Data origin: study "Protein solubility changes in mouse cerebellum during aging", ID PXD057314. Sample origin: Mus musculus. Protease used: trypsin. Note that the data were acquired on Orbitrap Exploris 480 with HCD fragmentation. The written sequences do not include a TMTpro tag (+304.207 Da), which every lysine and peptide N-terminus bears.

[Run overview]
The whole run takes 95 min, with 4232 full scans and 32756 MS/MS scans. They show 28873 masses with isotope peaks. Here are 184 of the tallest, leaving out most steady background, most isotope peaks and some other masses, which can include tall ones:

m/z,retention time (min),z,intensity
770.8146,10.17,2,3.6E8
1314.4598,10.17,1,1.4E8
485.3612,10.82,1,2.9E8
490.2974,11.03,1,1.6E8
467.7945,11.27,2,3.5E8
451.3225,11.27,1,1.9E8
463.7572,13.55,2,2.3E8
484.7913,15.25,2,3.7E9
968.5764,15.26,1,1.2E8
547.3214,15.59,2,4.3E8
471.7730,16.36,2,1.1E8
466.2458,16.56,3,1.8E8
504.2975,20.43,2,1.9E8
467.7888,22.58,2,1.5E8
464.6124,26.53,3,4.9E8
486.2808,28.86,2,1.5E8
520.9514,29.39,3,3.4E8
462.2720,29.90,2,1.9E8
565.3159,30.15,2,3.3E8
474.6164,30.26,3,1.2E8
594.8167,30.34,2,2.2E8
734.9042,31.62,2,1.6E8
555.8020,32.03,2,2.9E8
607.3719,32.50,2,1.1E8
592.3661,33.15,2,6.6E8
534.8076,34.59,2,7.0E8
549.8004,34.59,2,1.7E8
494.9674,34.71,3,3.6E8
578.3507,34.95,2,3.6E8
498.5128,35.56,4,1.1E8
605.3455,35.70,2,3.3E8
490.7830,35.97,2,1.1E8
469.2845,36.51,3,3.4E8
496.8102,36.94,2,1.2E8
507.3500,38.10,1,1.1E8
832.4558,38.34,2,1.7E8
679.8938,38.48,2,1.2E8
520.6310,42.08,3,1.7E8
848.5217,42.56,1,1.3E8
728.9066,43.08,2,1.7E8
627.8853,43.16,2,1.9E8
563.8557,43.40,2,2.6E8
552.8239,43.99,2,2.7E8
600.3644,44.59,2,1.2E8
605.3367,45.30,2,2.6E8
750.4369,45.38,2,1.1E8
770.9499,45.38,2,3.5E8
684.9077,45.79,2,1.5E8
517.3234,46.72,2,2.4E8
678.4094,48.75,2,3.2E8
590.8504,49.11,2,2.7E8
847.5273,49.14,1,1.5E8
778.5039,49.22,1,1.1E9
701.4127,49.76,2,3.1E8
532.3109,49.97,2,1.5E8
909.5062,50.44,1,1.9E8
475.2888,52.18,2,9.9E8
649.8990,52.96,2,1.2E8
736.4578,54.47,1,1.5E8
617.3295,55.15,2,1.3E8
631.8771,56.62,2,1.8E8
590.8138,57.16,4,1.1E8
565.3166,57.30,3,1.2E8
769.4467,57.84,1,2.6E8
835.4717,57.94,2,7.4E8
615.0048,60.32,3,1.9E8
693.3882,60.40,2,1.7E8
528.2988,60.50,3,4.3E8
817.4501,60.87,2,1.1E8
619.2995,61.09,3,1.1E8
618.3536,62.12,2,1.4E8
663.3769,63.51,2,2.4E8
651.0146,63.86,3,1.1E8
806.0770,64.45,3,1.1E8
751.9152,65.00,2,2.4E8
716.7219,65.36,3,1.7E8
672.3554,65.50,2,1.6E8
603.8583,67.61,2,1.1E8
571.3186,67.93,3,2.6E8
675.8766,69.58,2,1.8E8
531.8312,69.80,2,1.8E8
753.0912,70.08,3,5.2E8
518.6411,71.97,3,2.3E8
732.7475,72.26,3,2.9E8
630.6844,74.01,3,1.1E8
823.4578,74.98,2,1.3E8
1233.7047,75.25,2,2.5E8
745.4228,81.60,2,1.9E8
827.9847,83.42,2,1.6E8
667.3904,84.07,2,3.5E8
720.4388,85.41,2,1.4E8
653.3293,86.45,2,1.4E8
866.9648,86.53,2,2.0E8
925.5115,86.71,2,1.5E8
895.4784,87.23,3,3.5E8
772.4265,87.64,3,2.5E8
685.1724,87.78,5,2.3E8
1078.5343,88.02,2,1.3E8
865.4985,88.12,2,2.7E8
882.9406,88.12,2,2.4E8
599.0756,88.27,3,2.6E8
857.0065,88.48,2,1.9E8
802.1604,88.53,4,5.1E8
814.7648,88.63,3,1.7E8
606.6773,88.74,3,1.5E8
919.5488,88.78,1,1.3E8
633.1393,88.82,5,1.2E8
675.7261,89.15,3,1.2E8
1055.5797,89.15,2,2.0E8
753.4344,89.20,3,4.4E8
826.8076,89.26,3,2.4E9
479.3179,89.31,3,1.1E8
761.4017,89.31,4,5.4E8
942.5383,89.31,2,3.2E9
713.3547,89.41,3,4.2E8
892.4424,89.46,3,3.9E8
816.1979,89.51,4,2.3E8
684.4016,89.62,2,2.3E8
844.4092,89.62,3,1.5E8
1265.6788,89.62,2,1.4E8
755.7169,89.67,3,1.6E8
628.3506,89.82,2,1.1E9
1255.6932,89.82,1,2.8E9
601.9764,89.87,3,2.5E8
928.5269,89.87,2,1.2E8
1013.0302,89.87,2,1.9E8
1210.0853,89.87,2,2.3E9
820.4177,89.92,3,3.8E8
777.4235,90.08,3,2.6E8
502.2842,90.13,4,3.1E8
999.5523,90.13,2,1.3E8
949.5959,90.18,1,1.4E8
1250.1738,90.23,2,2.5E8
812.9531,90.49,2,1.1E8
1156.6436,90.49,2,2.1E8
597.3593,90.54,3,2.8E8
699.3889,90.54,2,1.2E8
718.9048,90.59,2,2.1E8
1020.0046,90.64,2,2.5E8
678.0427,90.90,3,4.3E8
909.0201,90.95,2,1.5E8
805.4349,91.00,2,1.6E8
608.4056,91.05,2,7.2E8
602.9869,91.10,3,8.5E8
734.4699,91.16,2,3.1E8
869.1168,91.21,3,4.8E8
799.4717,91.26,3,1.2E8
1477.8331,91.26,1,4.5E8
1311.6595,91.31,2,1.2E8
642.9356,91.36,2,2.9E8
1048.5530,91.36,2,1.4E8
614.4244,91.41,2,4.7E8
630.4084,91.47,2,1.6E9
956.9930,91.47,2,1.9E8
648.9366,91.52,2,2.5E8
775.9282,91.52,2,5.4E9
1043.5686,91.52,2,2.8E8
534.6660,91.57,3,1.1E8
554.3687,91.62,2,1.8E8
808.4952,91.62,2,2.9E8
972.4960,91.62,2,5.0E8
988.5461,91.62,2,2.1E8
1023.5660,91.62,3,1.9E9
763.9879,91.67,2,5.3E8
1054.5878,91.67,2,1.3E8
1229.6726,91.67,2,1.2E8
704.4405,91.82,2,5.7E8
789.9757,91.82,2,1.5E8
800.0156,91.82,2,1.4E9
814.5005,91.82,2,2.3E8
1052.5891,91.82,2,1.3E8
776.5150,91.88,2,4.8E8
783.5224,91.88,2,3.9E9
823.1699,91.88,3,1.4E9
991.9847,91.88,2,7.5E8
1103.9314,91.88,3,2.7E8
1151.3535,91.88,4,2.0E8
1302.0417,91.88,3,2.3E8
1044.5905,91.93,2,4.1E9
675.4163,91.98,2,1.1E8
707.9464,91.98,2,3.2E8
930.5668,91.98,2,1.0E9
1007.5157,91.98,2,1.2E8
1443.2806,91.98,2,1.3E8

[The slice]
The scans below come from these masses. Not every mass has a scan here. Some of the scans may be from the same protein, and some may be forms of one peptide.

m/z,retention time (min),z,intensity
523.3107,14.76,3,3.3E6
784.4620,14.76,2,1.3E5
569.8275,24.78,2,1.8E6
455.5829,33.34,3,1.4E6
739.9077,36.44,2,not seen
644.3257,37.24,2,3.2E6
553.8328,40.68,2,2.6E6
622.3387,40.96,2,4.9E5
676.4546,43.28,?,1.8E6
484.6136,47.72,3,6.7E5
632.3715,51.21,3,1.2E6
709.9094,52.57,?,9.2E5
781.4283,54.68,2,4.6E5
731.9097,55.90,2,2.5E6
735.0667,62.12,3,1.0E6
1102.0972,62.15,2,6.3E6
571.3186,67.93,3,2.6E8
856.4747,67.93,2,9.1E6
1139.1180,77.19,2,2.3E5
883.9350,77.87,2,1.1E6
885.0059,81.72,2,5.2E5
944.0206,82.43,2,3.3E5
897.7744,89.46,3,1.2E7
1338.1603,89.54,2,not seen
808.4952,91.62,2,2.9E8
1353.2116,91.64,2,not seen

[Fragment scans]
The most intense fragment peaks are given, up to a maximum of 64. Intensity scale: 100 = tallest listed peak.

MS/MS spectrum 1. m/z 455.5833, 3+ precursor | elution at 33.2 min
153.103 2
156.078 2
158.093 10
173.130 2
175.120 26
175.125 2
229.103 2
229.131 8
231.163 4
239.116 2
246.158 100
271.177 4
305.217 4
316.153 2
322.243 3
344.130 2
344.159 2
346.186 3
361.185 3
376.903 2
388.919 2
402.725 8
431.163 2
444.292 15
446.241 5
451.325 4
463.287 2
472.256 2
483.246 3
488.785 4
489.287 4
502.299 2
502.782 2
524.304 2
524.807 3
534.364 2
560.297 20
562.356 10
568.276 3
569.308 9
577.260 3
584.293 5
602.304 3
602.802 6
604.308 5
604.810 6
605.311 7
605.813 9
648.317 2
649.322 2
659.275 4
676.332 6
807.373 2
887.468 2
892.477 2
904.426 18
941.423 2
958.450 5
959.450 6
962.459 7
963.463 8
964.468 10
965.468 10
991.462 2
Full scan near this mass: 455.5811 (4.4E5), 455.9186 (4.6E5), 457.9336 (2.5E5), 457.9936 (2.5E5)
Possible identities:
1. RPMDSLDAR - 0.99
Ion assignments:
- 175.120: y1
- 246.158: y2
- 361.185: y3
- 676.332: y6
- 807.373: y7
- 904.426: y8
- 231.163: b1 2+
- 402.725: b4 2+
- 446.241: b5 2+
- 502.782: b6 2+
- 560.297: b7 2+
- 158.093: y1-NH3
- 229.131: y2-NH3
- 344.159: y3-NH3
- 271.177: b2-NH3 2+
- 229.103: int PM
- 316.153: int DSL
- 344.130: int PMD
- 431.163: int PMDS
- 659.275: int PMDSLD
- 305.217: whole tag

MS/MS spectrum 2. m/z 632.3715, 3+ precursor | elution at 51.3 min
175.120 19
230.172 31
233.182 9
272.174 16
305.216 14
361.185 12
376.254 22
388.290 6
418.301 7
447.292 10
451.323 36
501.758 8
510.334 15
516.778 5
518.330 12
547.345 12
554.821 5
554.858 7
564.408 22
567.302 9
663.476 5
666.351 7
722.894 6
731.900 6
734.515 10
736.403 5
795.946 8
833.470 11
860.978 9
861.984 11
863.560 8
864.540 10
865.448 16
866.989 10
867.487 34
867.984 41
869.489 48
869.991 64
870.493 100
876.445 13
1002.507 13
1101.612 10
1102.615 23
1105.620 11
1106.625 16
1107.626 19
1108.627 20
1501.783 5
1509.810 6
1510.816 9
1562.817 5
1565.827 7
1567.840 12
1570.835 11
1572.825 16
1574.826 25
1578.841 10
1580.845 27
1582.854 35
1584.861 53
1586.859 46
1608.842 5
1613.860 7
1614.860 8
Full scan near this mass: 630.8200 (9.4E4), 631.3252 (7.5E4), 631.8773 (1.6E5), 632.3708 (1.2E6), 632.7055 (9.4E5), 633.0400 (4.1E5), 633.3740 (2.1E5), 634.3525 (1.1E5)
Possible identities:
1. AAADQDREAVLK - 0.99
Ion assignments:
- 451.323: y1
- 564.408: y2
- 663.476: y3
- 734.515: y4
- 863.560: y5
- 510.334: y6 2+
- 376.254: b1
- 447.292: b2
- 518.330: b3
- 876.445: b6
- 516.778: b7 2+
- 666.351: b10 2+
- 722.894: b11 2+
- 305.216: whole tag

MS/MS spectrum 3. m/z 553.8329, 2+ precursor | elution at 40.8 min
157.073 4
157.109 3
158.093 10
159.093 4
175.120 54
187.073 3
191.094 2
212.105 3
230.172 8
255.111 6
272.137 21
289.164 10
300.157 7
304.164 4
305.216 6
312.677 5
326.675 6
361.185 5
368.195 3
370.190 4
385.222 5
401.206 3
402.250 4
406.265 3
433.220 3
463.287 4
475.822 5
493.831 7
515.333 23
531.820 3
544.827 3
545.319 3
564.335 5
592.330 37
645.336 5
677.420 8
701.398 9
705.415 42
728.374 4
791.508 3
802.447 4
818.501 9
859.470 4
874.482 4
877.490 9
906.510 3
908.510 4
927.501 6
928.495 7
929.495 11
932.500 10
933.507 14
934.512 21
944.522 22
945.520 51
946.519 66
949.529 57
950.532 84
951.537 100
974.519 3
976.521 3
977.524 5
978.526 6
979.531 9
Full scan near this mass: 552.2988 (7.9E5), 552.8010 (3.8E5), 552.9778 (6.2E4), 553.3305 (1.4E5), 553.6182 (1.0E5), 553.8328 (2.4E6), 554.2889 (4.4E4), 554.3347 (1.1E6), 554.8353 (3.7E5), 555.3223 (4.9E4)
Possible identities:
1. TGELINR - 0.99
Ion assignments:
- 175.120: y1
- 289.164: y2
- 402.250: y3
- 515.333: y4
- 701.398: y6
- 406.265: b1
- 463.287: b2
- 592.330: b3
- 705.415: b4
- 818.501: b5
- 157.109: y1-H2O
- 158.093: y1-NH3
- 272.137: y2-NH3
- 385.222: y3-NH3
- 564.335: a3
- 677.420: a4
- 544.827: parent-H2O 2+
- 545.319: parent-NH3 2+
- 300.157: int GEL
- 305.216: whole tag

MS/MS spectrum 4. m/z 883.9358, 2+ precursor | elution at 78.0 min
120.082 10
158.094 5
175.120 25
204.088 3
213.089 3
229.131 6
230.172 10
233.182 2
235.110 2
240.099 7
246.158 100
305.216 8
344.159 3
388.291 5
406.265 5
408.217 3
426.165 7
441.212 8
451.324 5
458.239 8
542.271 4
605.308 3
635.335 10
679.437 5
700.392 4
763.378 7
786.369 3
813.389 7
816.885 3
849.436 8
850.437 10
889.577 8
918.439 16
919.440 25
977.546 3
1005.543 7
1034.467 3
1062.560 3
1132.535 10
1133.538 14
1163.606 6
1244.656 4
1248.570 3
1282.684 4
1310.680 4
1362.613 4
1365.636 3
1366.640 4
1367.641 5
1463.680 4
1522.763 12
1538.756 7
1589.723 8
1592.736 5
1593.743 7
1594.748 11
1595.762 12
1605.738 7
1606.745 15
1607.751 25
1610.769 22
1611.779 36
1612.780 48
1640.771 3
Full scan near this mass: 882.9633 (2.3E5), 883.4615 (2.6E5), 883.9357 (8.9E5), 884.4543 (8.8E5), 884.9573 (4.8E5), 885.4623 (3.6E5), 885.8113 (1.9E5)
Possible identities:
1. TNDVDFSSSTFSR - 0.90
Ion assignments:
- 175.120: y1
- 918.439: y8
- 1132.535: y10
- 406.265: b1
- 635.335: b3
- 849.436: b5
- 158.094: y1-NH3
- 120.082: imm(F)
- 305.216: whole tag
- 1133.538: y10 isotope

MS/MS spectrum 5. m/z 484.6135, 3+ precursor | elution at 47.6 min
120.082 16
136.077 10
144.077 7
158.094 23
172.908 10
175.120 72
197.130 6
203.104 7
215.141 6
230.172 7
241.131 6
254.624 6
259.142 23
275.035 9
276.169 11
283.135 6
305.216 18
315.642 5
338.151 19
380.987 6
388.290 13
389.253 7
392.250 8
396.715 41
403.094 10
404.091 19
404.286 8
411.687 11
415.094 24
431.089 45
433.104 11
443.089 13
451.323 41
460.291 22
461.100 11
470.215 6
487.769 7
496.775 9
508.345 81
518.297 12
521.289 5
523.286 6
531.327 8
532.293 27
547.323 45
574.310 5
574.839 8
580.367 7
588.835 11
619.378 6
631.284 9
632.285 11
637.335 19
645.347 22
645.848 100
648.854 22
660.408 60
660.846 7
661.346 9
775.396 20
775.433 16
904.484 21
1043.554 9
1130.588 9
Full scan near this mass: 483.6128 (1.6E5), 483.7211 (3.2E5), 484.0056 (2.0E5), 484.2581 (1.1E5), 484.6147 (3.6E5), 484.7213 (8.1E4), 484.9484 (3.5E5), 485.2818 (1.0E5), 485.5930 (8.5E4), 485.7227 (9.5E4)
Possible identities:
1. SREDLSALTR - 0.99
Ion assignments:
- 175.120: y1
- 276.169: y2
- 389.253: y3
- 460.291: y4
- 547.323: y5
- 660.408: y6
- 775.433: y7
- 904.484: y8
- 392.250: b1
- 396.715: b4 2+
- 496.775: b6 2+
- 532.293: b7 2+
- 588.835: b8 2+
- 158.094: y1-NH3
- 259.142: y2-NH3
- 1043.554: y9-NH3
- 531.327: b2-NH3
- 775.396: b4-NH3
- 487.769: b6-H2O 2+
- 523.286: b7-H2O 2+
- 305.216: whole tag

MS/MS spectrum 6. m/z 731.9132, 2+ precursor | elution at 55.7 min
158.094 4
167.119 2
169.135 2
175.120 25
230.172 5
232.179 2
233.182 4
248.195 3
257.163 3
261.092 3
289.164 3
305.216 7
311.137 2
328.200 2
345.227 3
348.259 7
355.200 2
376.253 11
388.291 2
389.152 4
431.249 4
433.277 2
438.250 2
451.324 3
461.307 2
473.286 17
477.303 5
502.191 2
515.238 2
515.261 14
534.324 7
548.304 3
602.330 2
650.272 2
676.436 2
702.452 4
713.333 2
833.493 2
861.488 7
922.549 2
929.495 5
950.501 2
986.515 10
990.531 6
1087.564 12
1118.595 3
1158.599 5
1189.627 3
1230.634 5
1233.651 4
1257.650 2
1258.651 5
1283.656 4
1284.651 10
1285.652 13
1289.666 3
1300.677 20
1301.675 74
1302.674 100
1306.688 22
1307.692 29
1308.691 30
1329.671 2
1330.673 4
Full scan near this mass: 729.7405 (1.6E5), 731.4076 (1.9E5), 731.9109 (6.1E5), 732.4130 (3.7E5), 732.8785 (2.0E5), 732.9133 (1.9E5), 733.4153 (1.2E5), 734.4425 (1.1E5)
Possible identities:
1. ATGPVMEQAVR - 0.99
Ion assignments:
- 175.120: y1
- 345.227: y3
- 473.286: y4
- 602.330: y5
- 929.495: y8
- 986.515: y9
- 1087.564: y10
- 376.253: b1
- 477.303: b2
- 534.324: b3
- 861.488: b6
- 990.531: b7
- 1118.595: b8
- 1189.627: b9
- 158.094: y1-NH3
- 257.163: y2-NH3
- 328.200: y3-NH3
- 348.259: a1
- 833.493: a6
- 355.200: int TGPV
- 389.152: int MEQ
- 305.216: whole tag

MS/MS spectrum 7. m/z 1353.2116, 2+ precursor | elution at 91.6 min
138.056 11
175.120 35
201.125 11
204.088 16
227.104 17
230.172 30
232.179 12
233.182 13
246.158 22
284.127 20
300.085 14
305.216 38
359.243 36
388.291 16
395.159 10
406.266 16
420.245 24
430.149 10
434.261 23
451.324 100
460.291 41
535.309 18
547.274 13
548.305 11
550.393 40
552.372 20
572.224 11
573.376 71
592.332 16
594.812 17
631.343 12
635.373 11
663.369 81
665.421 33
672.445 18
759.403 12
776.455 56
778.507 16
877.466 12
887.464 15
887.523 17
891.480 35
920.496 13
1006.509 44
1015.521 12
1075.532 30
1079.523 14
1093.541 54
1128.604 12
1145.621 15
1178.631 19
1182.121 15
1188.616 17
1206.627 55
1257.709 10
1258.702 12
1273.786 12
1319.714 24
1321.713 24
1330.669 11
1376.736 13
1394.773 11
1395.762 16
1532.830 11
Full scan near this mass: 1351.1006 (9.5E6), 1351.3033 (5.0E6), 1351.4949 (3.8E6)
Possible identities:
1. DQM[Oxidation]QQQLSDYEQLLDVK - 0.90
Ion assignments:
- 451.324: y1
- 550.393: y2
- 665.421: y3
- 778.507: y4
- 420.245: b1
- 548.305: b2
- 1079.523: b6
- 631.343: b3-CH4SO
- 759.403: b4-CH4SO
- 887.464: b5-CH4SO
- 1015.521: b6-CH4SO
- 1128.604: b7-CH4SO
- 1330.669: b9-CH4SO
- 305.216: whole tag

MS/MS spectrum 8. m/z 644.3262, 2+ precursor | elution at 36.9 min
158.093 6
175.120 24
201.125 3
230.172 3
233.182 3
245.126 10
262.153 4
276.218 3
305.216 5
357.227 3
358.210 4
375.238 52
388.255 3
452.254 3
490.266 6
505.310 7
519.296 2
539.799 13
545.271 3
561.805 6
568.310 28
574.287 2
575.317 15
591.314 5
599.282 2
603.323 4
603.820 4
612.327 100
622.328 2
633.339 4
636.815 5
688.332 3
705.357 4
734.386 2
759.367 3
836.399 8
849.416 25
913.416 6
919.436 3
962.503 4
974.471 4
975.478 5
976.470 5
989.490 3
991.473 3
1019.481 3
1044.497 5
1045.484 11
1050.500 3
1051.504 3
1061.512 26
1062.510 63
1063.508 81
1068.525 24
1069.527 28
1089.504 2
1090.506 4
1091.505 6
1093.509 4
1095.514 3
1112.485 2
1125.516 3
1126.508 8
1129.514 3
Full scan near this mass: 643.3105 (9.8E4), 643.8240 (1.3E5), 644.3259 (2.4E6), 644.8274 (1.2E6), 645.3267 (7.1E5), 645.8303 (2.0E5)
Possible identities:
1. M[Oxidation]MNTDLSR - 0.99
Ion assignments:
- 175.120: y1
- 262.153: y2
- 375.238: y3
- 490.266: y4
- 591.314: y5
- 705.357: y6
- 836.399: y7
- 452.254: b1
- 913.416: b5
- 158.093: y1-NH3
- 245.126: y2-NH3
- 357.227: y3-H2O
- 358.210: y3-NH3
- 574.287: y5-NH3
- 688.332: y6-NH3
- 519.296: b2-CH4SO
- 633.339: b3-CH4SO
- 734.386: b4-CH4SO
- 849.416: b5-CH4SO
- 962.503: b6-CH4SO
- 1095.514: b7-H2O
- 612.327: parent-CH4SO 2+
- 305.216: whole tag

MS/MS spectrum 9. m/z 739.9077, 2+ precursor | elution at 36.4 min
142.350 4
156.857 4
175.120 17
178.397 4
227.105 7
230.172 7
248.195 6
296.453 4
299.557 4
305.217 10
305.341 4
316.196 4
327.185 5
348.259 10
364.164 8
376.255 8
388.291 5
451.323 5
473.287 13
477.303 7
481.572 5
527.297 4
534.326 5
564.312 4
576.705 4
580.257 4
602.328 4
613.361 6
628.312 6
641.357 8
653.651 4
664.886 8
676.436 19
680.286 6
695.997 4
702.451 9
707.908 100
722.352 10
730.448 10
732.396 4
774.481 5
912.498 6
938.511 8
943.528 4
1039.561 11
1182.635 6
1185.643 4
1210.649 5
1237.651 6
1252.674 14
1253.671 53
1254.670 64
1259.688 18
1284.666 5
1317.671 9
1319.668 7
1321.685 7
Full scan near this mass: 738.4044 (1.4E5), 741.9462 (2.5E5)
Against scan 6, this peptide measures about 15.99 Da heavier. The peaks in common include that scan's b1, b2, b3, y1, y4 and y5.
Possible identities:
1. ATGPVM[Oxidation]EQAVR - 0.90
Ion assignments:
- 175.120: y1
- 473.287: y4
- 602.328: y5
- 376.255: b1
- 477.303: b2
- 534.326: b3
- 730.448: b5
- 938.511: y9-CH4SO
- 1039.561: y10-CH4SO
- 348.259: a1
- 702.451: a5
- 707.908: parent-CH4SO 2+
- 305.217: whole tag

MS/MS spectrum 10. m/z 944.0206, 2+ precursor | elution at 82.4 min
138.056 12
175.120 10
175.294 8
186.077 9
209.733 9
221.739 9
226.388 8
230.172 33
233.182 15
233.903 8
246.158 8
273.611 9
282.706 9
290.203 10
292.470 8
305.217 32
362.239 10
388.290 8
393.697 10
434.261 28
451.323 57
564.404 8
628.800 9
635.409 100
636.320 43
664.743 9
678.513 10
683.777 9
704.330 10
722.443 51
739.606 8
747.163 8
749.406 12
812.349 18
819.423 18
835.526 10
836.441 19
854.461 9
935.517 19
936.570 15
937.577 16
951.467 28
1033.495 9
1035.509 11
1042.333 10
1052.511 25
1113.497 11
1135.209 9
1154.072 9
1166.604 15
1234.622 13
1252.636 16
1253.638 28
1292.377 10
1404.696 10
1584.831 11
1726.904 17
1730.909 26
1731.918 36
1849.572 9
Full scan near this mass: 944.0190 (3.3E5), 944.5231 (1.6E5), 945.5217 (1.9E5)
Possible identities:
1. ESDLSDTLSPSK - 0.99
Ion assignments:
- 451.323: y1
- 635.409: y3
- 722.443: y4
- 835.526: y5
- 936.570: y6
- 434.261: b1
- 636.320: b3
- 749.406: b4
- 836.441: b5
- 951.467: b6
- 1052.511: b7
- 1252.636: b9
- 1234.622: b9-H2O
- 305.217: whole tag
- 937.577: y6 isotope

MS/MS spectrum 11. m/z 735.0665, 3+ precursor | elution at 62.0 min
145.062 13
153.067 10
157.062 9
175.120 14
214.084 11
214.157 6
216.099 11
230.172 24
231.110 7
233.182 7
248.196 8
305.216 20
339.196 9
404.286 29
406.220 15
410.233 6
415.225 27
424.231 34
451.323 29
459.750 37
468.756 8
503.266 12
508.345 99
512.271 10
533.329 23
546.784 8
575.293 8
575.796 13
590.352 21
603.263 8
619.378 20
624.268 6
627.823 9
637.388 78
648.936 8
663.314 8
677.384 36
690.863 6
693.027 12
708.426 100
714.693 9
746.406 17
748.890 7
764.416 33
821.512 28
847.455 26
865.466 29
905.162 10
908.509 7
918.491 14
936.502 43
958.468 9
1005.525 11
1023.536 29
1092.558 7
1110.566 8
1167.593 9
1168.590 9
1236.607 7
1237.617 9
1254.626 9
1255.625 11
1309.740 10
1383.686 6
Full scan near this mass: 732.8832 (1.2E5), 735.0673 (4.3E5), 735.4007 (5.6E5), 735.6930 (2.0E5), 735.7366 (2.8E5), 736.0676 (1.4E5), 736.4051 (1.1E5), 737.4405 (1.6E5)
Possible identities:
1. VEGSSTASSGSQLAEGK - 0.99
Ion assignments:
- 451.323: y1
- 508.345: y2
- 637.388: y3
- 708.426: y4
- 821.512: y5
- 404.286: b1
- 533.329: b2
- 590.352: b3
- 677.384: b4
- 764.416: b5
- 865.466: b6
- 936.502: b7
- 1023.536: b8
- 1110.566: b9
- 1167.593: b10
- 1254.626: b11
- 619.378: y3-H2O
- 746.406: b5-H2O
- 847.455: b6-H2O
- 918.491: b7-H2O
- 1005.525: b8-H2O
- 1092.558: b9-H2O
- 1236.607: b11-H2O
- 908.509: a7
- 145.062: int GS
- 216.099: int SQ
- 305.216: whole tag
- 1168.590: b10 isotope
- 1237.617: b11-H2O isotope
- 1255.625: b11 isotope

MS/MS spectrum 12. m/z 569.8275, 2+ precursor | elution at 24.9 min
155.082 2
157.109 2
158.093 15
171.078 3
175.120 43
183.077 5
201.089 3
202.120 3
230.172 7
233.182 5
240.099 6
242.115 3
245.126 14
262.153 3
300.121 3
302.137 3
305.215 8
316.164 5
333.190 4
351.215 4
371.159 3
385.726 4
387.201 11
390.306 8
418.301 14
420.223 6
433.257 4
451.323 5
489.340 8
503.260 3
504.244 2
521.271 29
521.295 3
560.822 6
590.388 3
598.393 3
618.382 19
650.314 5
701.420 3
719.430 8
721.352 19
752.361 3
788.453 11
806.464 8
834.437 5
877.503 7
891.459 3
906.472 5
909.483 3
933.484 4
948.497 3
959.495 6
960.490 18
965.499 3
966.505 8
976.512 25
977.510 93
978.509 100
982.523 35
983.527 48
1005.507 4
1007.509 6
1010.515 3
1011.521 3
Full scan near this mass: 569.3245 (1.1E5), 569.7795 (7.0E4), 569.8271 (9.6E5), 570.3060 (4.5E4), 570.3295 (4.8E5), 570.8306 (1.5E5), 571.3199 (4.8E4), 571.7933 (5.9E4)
Possible identities:
1. LAETSASR - 0.99
Ion assignments:
- 175.120: y1
- 262.153: y2
- 333.190: y3
- 420.223: y4
- 521.271: y5
- 650.314: y6
- 721.352: y7
- 418.301: b1
- 489.340: b2
- 618.382: b3
- 719.430: b4
- 806.464: b5
- 877.503: b6
- 157.109: y1-H2O
- 158.093: y1-NH3
- 245.126: y2-NH3
- 316.164: y3-NH3
- 503.260: y5-H2O
- 504.244: y5-NH3
- 701.420: b4-H2O
- 788.453: b5-H2O
- 390.306: a1
- 590.388: a3
- 560.822: parent-H2O 2+
- 302.137: int AET
- 305.215: whole tag

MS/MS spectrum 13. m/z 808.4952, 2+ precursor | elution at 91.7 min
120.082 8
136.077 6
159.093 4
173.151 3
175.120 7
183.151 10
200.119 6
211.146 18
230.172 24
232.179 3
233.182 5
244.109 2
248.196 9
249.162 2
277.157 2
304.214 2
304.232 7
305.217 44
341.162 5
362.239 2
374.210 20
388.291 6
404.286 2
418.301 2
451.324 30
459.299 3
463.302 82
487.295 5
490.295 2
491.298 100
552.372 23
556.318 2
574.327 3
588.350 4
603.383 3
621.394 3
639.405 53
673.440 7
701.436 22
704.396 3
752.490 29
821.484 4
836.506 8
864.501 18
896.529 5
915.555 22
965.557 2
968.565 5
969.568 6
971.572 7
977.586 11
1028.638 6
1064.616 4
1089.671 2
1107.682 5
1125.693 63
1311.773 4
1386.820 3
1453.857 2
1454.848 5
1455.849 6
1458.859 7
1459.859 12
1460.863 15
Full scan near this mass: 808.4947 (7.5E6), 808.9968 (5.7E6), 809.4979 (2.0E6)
Possible identities:
1. WPLYLSTK - 0.99
Ion assignments:
- 451.324: y1
- 552.372: y2
- 639.405: y3
- 752.490: y4
- 915.555: y5
- 1028.638: y6
- 1125.693: y7
- 491.298: b1
- 588.350: b2
- 701.436: b3
- 864.501: b4
- 977.586: b5
- 1064.616: b6
- 621.394: y3-H2O
- 1107.682: y7-H2O
- 463.302: a1
- 673.440: a3
- 836.506: a4
- 183.151: int PL-CO
- 211.146: int PL
- 249.162: int LY-CO
- 277.157: int LY
- 374.210: int PLY
- 487.295: int PLYL
- 574.327: int PLYLS
- 136.077: imm(Y)
- 159.093: imm(W)
- 305.217: whole tag

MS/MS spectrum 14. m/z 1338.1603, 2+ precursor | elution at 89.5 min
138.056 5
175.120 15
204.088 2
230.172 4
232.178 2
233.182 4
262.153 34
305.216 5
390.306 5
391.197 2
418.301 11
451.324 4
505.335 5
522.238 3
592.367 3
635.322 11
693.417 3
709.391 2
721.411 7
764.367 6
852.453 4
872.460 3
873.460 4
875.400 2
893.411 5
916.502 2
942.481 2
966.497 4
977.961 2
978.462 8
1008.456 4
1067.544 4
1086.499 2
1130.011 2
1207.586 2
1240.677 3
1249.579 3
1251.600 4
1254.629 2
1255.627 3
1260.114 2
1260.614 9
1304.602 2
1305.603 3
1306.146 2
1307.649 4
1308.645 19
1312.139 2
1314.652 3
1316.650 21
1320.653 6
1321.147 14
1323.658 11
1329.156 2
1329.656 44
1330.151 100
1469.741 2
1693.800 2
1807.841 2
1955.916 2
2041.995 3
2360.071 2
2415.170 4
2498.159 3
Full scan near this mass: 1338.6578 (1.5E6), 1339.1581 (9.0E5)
Possible identities:
1. LSSEMNTSTVNSAREELMESR - 0.99
Ion assignments:
- 175.120: y1
- 262.153: y2
- 391.197: y3
- 522.238: y4
- 635.322: y5
- 764.367: y6
- 893.411: y7
- 1207.586: y10
- 977.961: y17 2+
- 418.301: b1
- 505.335: b2
- 592.367: b3
- 721.411: b4
- 852.453: b5
- 966.497: b6
- 1067.544: b7
- 1255.627: b9
- 875.400: y7-H2O
- 1304.602: y11-NH3
- 390.306: a1
- 693.417: a4
- 1329.156: parent-H2O 2+
- 1329.656: parent-NH3 2+
- 305.216: whole tag
- 1305.603: y11-NH3 isotope
- 1330.151: parent-NH3 2+ isotope

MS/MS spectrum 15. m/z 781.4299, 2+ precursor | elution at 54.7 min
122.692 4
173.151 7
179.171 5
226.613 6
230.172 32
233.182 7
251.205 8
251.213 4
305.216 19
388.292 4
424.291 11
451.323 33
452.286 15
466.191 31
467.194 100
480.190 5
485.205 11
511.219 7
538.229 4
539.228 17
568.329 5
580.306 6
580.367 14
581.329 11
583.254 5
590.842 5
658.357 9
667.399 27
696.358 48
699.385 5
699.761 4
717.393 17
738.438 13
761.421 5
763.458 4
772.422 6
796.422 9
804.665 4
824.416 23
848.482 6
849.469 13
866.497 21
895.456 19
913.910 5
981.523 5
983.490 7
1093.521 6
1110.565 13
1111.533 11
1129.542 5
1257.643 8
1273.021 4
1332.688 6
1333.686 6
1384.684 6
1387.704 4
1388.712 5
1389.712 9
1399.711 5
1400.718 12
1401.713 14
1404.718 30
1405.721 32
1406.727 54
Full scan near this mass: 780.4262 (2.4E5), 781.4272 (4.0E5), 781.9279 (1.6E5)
Possible identities:
1. FEDQASEK - 0.99
Ion assignments:
- 451.323: y1
- 580.367: y2
- 667.399: y3
- 738.438: y4
- 866.497: y5
- 981.523: y6
- 1110.565: y7
- 452.286: b1
- 581.329: b2
- 696.358: b3
- 824.416: b4
- 895.456: b5
- 1111.533: b7
- 848.482: y5-H2O
- 849.469: y5-NH3
- 1093.521: b7-H2O
- 424.291: a1
- 796.422: a4
- 772.422: parent-H2O 2+
- 305.216: whole tag

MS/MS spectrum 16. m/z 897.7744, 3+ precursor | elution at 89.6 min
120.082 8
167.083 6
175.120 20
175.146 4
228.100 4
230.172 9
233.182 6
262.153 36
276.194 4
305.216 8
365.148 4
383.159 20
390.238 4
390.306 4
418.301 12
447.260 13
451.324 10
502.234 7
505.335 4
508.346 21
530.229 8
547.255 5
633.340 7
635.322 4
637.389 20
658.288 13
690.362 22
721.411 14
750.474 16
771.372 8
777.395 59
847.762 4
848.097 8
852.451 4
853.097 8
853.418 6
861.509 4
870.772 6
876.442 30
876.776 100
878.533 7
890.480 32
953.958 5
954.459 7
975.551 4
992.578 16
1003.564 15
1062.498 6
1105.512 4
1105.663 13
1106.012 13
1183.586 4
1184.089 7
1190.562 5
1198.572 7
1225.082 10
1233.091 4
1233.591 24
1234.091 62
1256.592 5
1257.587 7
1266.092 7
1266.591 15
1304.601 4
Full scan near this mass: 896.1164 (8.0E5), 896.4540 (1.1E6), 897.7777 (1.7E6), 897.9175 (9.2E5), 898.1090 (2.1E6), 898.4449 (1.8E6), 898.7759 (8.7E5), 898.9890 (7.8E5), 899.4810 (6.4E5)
Against scan 14, this peptide measures about 16.00 Da heavier. Recurring here: that scan's b1, b2, b4, y1, y2 and y5.
Possible identities:
1. LSSEM[Oxidation]NTSTVNSAREELMESR - 0.85
Ion assignments:
- 175.120: y1
- 262.153: y2
- 635.322: y5
- 418.301: b1
- 505.335: b2
- 721.411: b4
- 1190.562: y10-NH3
- 1304.601: y11-NH3
- 390.306: a1
- 876.442: parent-CH4SO 3+
- 305.216: whole tag

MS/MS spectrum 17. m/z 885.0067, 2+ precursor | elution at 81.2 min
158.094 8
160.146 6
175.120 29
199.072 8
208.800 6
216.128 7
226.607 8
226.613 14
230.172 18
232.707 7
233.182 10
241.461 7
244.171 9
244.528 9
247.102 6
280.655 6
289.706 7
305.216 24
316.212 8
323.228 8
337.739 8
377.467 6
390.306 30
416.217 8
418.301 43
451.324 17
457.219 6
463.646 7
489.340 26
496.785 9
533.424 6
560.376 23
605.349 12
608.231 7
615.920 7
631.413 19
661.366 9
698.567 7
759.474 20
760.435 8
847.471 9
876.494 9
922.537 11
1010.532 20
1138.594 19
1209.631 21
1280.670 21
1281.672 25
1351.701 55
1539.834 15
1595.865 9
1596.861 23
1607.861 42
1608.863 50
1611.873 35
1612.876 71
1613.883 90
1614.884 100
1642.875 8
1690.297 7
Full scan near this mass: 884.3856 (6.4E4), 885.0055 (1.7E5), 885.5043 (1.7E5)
Possible identities:
1. IAAAQYSVTGSAVAR - 0.99
Ion assignments:
- 175.120: y1
- 661.366: y7
- 760.435: y8
- 847.471: y9
- 1010.532: y10
- 1138.594: y11
- 1209.631: y12
- 1280.670: y13
- 1351.701: y14
- 418.301: b1
- 489.340: b2
- 560.376: b3
- 631.413: b4
- 759.474: b5
- 922.537: b6
- 158.094: y1-NH3
- 390.306: a1
- 876.494: parent-NH3 2+
- 305.216: whole tag
- 1281.672: y13 isotope

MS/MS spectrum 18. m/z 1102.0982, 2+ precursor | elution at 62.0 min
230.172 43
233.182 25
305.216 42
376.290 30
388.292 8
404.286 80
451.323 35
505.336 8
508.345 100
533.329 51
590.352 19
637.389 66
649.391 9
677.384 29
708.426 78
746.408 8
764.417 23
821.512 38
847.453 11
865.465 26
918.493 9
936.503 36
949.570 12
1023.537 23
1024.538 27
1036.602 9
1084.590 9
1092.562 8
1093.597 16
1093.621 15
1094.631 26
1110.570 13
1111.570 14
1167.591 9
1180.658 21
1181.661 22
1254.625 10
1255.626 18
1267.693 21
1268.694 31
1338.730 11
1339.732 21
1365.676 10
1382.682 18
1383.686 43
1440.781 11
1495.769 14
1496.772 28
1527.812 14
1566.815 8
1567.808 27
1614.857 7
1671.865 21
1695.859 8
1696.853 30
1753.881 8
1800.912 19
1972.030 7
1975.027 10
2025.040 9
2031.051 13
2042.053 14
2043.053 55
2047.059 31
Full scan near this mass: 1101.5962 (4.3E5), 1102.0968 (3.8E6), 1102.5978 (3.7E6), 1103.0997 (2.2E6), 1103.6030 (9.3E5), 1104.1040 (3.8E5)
Same neutral mass as scan 11, in a different charge state and at about the same time. Shared peaks include that scan's b9, b10, b11, y1, y2, y3, y4 and y5.
Possible identities:
1. VEGSSTASSGSQLAEGK - 0.99
Ion assignments:
- 451.323: y1
- 508.345: y2
- 637.389: y3
- 708.426: y4
- 821.512: y5
- 949.570: y6
- 1036.602: y7
- 1093.621: y8
- 1180.658: y9
- 1267.693: y10
- 1338.730: y11
- 404.286: b1
- 533.329: b2
- 590.352: b3
- 677.384: b4
- 764.417: b5
- 865.465: b6
- 936.503: b7
- 1023.537: b8
- 1110.570: b9
- 1167.591: b10
- 1254.625: b11
- 1382.682: b12
- 1495.769: b13
- 1566.815: b14
- 1695.859: b15
- 746.408: b5-H2O
- 847.453: b6-H2O
- 918.493: b7-H2O
- 1092.562: b9-H2O
- 376.290: a1
- 505.336: a2
- 649.391: a4
- 305.216: whole tag
- 1024.538: b8 isotope
- 1111.570: b9 isotope
- 1181.661: y9 isotope
- 1268.694: y10 isotope

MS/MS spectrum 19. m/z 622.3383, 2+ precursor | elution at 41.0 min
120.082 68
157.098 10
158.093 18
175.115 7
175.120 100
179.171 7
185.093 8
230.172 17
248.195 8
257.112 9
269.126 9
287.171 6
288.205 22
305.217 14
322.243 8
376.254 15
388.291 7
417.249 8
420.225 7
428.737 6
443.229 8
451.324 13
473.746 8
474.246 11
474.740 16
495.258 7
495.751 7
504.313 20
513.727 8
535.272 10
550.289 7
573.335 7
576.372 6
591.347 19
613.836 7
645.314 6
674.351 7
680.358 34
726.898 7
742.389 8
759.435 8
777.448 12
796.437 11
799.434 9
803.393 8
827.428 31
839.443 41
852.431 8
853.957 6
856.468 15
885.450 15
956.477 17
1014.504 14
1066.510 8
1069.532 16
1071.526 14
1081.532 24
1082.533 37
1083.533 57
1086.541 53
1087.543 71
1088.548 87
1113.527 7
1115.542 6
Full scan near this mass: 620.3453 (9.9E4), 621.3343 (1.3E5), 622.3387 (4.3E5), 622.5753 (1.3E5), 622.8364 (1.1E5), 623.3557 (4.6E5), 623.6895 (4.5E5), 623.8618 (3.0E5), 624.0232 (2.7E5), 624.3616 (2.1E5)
Possible identities:
1. SSSNFIER - 0.90
Ion assignments:
- 175.120: y1
- 417.249: y3
- 852.431: y7
- 680.358: b4
- 827.428: b5
- 158.093: y1-NH3
- 799.434: a5
- 120.082: imm(F)
- 305.217: whole tag

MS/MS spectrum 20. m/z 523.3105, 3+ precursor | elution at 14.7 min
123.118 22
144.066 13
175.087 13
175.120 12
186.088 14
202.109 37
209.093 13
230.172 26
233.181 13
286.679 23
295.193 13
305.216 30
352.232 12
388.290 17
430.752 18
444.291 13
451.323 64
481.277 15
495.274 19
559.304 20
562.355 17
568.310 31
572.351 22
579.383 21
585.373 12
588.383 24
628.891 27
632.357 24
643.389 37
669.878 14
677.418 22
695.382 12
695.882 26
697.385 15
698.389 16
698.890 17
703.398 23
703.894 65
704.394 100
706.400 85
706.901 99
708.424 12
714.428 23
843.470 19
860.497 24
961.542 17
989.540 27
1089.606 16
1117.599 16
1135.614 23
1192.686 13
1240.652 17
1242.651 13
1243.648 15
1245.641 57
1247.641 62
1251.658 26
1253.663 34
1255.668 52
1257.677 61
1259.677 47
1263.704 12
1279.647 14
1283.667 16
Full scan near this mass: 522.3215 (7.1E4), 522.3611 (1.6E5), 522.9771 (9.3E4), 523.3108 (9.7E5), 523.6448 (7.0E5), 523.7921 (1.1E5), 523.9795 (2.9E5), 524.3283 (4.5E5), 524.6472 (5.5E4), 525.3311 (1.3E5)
Possible identities:
1. RQAAEEQK - 0.98
Ion assignments:
- 451.323: y1
- 579.383: y2
- 708.424: y3
- 295.193: b2 2+
- 860.497: b5
- 430.752: b5 2+
- 989.540: b6
- 495.274: b6 2+
- 1117.599: b7
- 559.304: b7 2+
- 562.355: y2-NH3
- 961.542: y6-H2O
- 572.351: b2-NH3
- 286.679: b2-NH3 2+
- 643.389: b3-NH3
- 714.428: b4-NH3
- 843.470: b5-NH3
- 1089.606: a7
- 305.216: whole tag

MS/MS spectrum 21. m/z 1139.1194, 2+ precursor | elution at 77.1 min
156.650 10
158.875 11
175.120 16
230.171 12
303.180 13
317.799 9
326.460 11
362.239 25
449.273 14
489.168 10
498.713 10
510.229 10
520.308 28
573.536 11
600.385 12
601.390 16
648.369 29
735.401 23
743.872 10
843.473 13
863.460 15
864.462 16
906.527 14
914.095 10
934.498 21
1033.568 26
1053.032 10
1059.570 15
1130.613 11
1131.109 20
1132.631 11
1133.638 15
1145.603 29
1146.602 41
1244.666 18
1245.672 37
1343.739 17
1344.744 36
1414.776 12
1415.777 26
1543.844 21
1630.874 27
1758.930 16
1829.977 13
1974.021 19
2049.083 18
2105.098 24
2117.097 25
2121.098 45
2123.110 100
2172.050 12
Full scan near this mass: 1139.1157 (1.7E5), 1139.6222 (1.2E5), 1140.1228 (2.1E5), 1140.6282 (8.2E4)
Possible identities:
1. GSAQSQAVVSSQNEALLGAR - 0.99
Ion assignments:
- 175.120: y1
- 303.180: y3
- 600.385: y6
- 843.473: y8
- 1145.603: y11
- 1244.666: y12
- 1343.739: y13
- 1414.776: y14
- 362.239: b1
- 449.273: b2
- 520.308: b3
- 648.369: b4
- 735.401: b5
- 863.460: b6
- 934.498: b7
- 1033.568: b8
- 1132.631: b9
- 1130.613: parent-NH3 2+
- 1131.109: parent-NH3 2+ isotope
- 1133.638: b9 isotope
- 1146.602: y11 isotope

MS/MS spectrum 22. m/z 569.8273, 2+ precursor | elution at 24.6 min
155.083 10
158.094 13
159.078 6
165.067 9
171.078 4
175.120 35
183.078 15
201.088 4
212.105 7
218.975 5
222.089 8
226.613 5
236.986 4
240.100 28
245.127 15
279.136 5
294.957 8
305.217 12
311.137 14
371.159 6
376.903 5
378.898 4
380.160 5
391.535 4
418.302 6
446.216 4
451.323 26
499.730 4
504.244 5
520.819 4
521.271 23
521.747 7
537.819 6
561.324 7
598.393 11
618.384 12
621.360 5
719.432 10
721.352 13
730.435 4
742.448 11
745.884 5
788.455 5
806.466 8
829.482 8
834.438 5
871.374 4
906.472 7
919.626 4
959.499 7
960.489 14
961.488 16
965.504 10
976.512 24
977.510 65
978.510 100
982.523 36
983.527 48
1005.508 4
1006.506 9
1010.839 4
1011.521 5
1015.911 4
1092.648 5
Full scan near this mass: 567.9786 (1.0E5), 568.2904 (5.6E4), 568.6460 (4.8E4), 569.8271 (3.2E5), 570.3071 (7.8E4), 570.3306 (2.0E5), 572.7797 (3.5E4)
The same precursor as scan 12 and at about the same time. Shared peaks include scan 12's b1, b3, b4, b5, y1, y5 and y7.
Possible identities:
1. LAETSASR - 0.95
Ion assignments:
- 175.120: y1
- 521.271: y5
- 721.352: y7
- 418.302: b1
- 618.384: b3
- 719.432: b4
- 806.466: b5
- 158.094: y1-NH3
- 245.127: y2-NH3
- 504.244: y5-NH3
- 788.455: b5-H2O
- 305.217: whole tag

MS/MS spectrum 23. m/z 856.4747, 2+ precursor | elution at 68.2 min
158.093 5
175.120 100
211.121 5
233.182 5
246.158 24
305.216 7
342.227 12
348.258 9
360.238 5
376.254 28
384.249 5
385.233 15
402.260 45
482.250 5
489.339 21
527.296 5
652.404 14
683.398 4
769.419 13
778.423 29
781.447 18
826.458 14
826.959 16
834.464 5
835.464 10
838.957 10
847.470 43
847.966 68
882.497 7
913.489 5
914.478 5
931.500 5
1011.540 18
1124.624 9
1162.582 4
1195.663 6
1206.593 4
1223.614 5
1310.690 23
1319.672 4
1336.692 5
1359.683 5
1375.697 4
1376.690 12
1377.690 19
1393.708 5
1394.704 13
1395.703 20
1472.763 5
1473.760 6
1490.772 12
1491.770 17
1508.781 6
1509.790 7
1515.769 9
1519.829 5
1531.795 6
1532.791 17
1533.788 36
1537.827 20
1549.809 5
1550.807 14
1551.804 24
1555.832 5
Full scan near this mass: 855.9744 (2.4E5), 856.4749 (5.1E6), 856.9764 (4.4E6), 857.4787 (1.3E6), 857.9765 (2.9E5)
Possible identities:
1. ALYETELADARR - 0.99
Ion assignments:
- 175.120: y1
- 402.260: y3
- 931.500: y8
- 1223.614: y10
- 1336.692: y11
- 376.254: b1
- 489.339: b2
- 652.404: b3
- 781.447: b4
- 882.497: b5
- 1011.540: b6
- 1124.624: b7
- 1195.663: b8
- 1310.690: b9
- 1537.827: b11
- 769.419: b11 2+
- 158.093: y1-NH3
- 384.249: y3-H2O
- 385.233: y3-NH3
- 683.398: y6-H2O
- 913.489: y8-H2O
- 914.478: y8-NH3
- 1206.593: y10-NH3
- 1319.672: y11-NH3
- 1519.829: b11-H2O
- 348.258: a1
- 847.470: parent-H2O 2+
- 847.966: parent-NH3 2+
- 305.216: whole tag

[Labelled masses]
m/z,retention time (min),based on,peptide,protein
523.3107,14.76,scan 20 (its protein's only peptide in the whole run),RQAAEEQK,Cox14 (rests on one peptide)
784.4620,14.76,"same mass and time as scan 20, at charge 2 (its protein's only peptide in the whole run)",RQAAEEQK,Cox14 (rests on one peptide)
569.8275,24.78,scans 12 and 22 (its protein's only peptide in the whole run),LAETSASR,Kcnk12 (rests on one peptide)
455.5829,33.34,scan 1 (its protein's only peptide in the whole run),RPMDSLDAR,Stat5a (rests on one peptide)
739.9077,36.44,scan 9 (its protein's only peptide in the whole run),ATGPVM[Oxidation]EQAVR,Ddx56 (rests on one peptide)
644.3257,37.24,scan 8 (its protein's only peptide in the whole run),M[Oxidation]MNTDLSR,Rpl4 (rests on one peptide)
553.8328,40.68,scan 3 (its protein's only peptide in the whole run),TGELINR,Abcb10 (rests on one peptide)
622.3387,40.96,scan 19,SSSNFIER,Zmym2
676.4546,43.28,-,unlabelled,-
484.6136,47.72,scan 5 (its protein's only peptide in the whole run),SREDLSALTR,Tjp3 (rests on one peptide)
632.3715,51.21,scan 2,AAADQDREAVLK,Coq8a
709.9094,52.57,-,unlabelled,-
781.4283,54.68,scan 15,FEDQASEK,Armcx4
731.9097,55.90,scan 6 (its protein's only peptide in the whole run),ATGPVMEQAVR,Ddx56 (rests on one peptide)
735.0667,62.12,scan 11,VEGSSTASSGSQLAEGK,FAM120A
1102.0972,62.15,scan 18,VEGSSTASSGSQLAEGK,FAM120A
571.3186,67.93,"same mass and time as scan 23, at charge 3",ALYETELADARR,Lmnb1
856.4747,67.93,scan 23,ALYETELADARR,Lmnb1
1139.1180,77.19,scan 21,GSAQSQAVVSSQNEALLGAR,Armcx4
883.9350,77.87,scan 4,TNDVDFSSSTFSR,Zmym2
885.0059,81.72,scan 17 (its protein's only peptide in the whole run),IAAAQYSVTGSAVAR,Snap91 (rests on one peptide)
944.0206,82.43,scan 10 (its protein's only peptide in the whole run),ESDLSDTLSPSK,Slmap (rests on one peptide)
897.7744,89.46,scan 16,LSSEM[Oxidation]NTSTVNSAREELMESR,Lmnb1
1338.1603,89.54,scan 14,LSSEMNTSTVNSAREELMESR,Lmnb1
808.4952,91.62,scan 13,WPLYLSTK,Idh1 (or a close relative)
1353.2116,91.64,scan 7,DQM[Oxidation]QQQLSDYEQLLDVK,Lmnb1

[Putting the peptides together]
- Scans 4 and 19: 2 peptides of Zinc finger MYM-type protein 2 (Zmym2, Q9CU65). These scans cover residues 134-141 and 150-162 of its 1376 residues.
- Scans 7, 14, 16 and 23: 3 peptides of Lamin-B1 (Lmnb1, P14733). These scans cover residues 81-92, 278-298 and 352-368 of its 588 residues.
- Scans 15 and 21: 2 peptides of Armadillo repeat containing, X-linked 4 (Armcx4, E9PWM3). These scans cover residues 827-846 and 1150-1157 of its 2356 residues.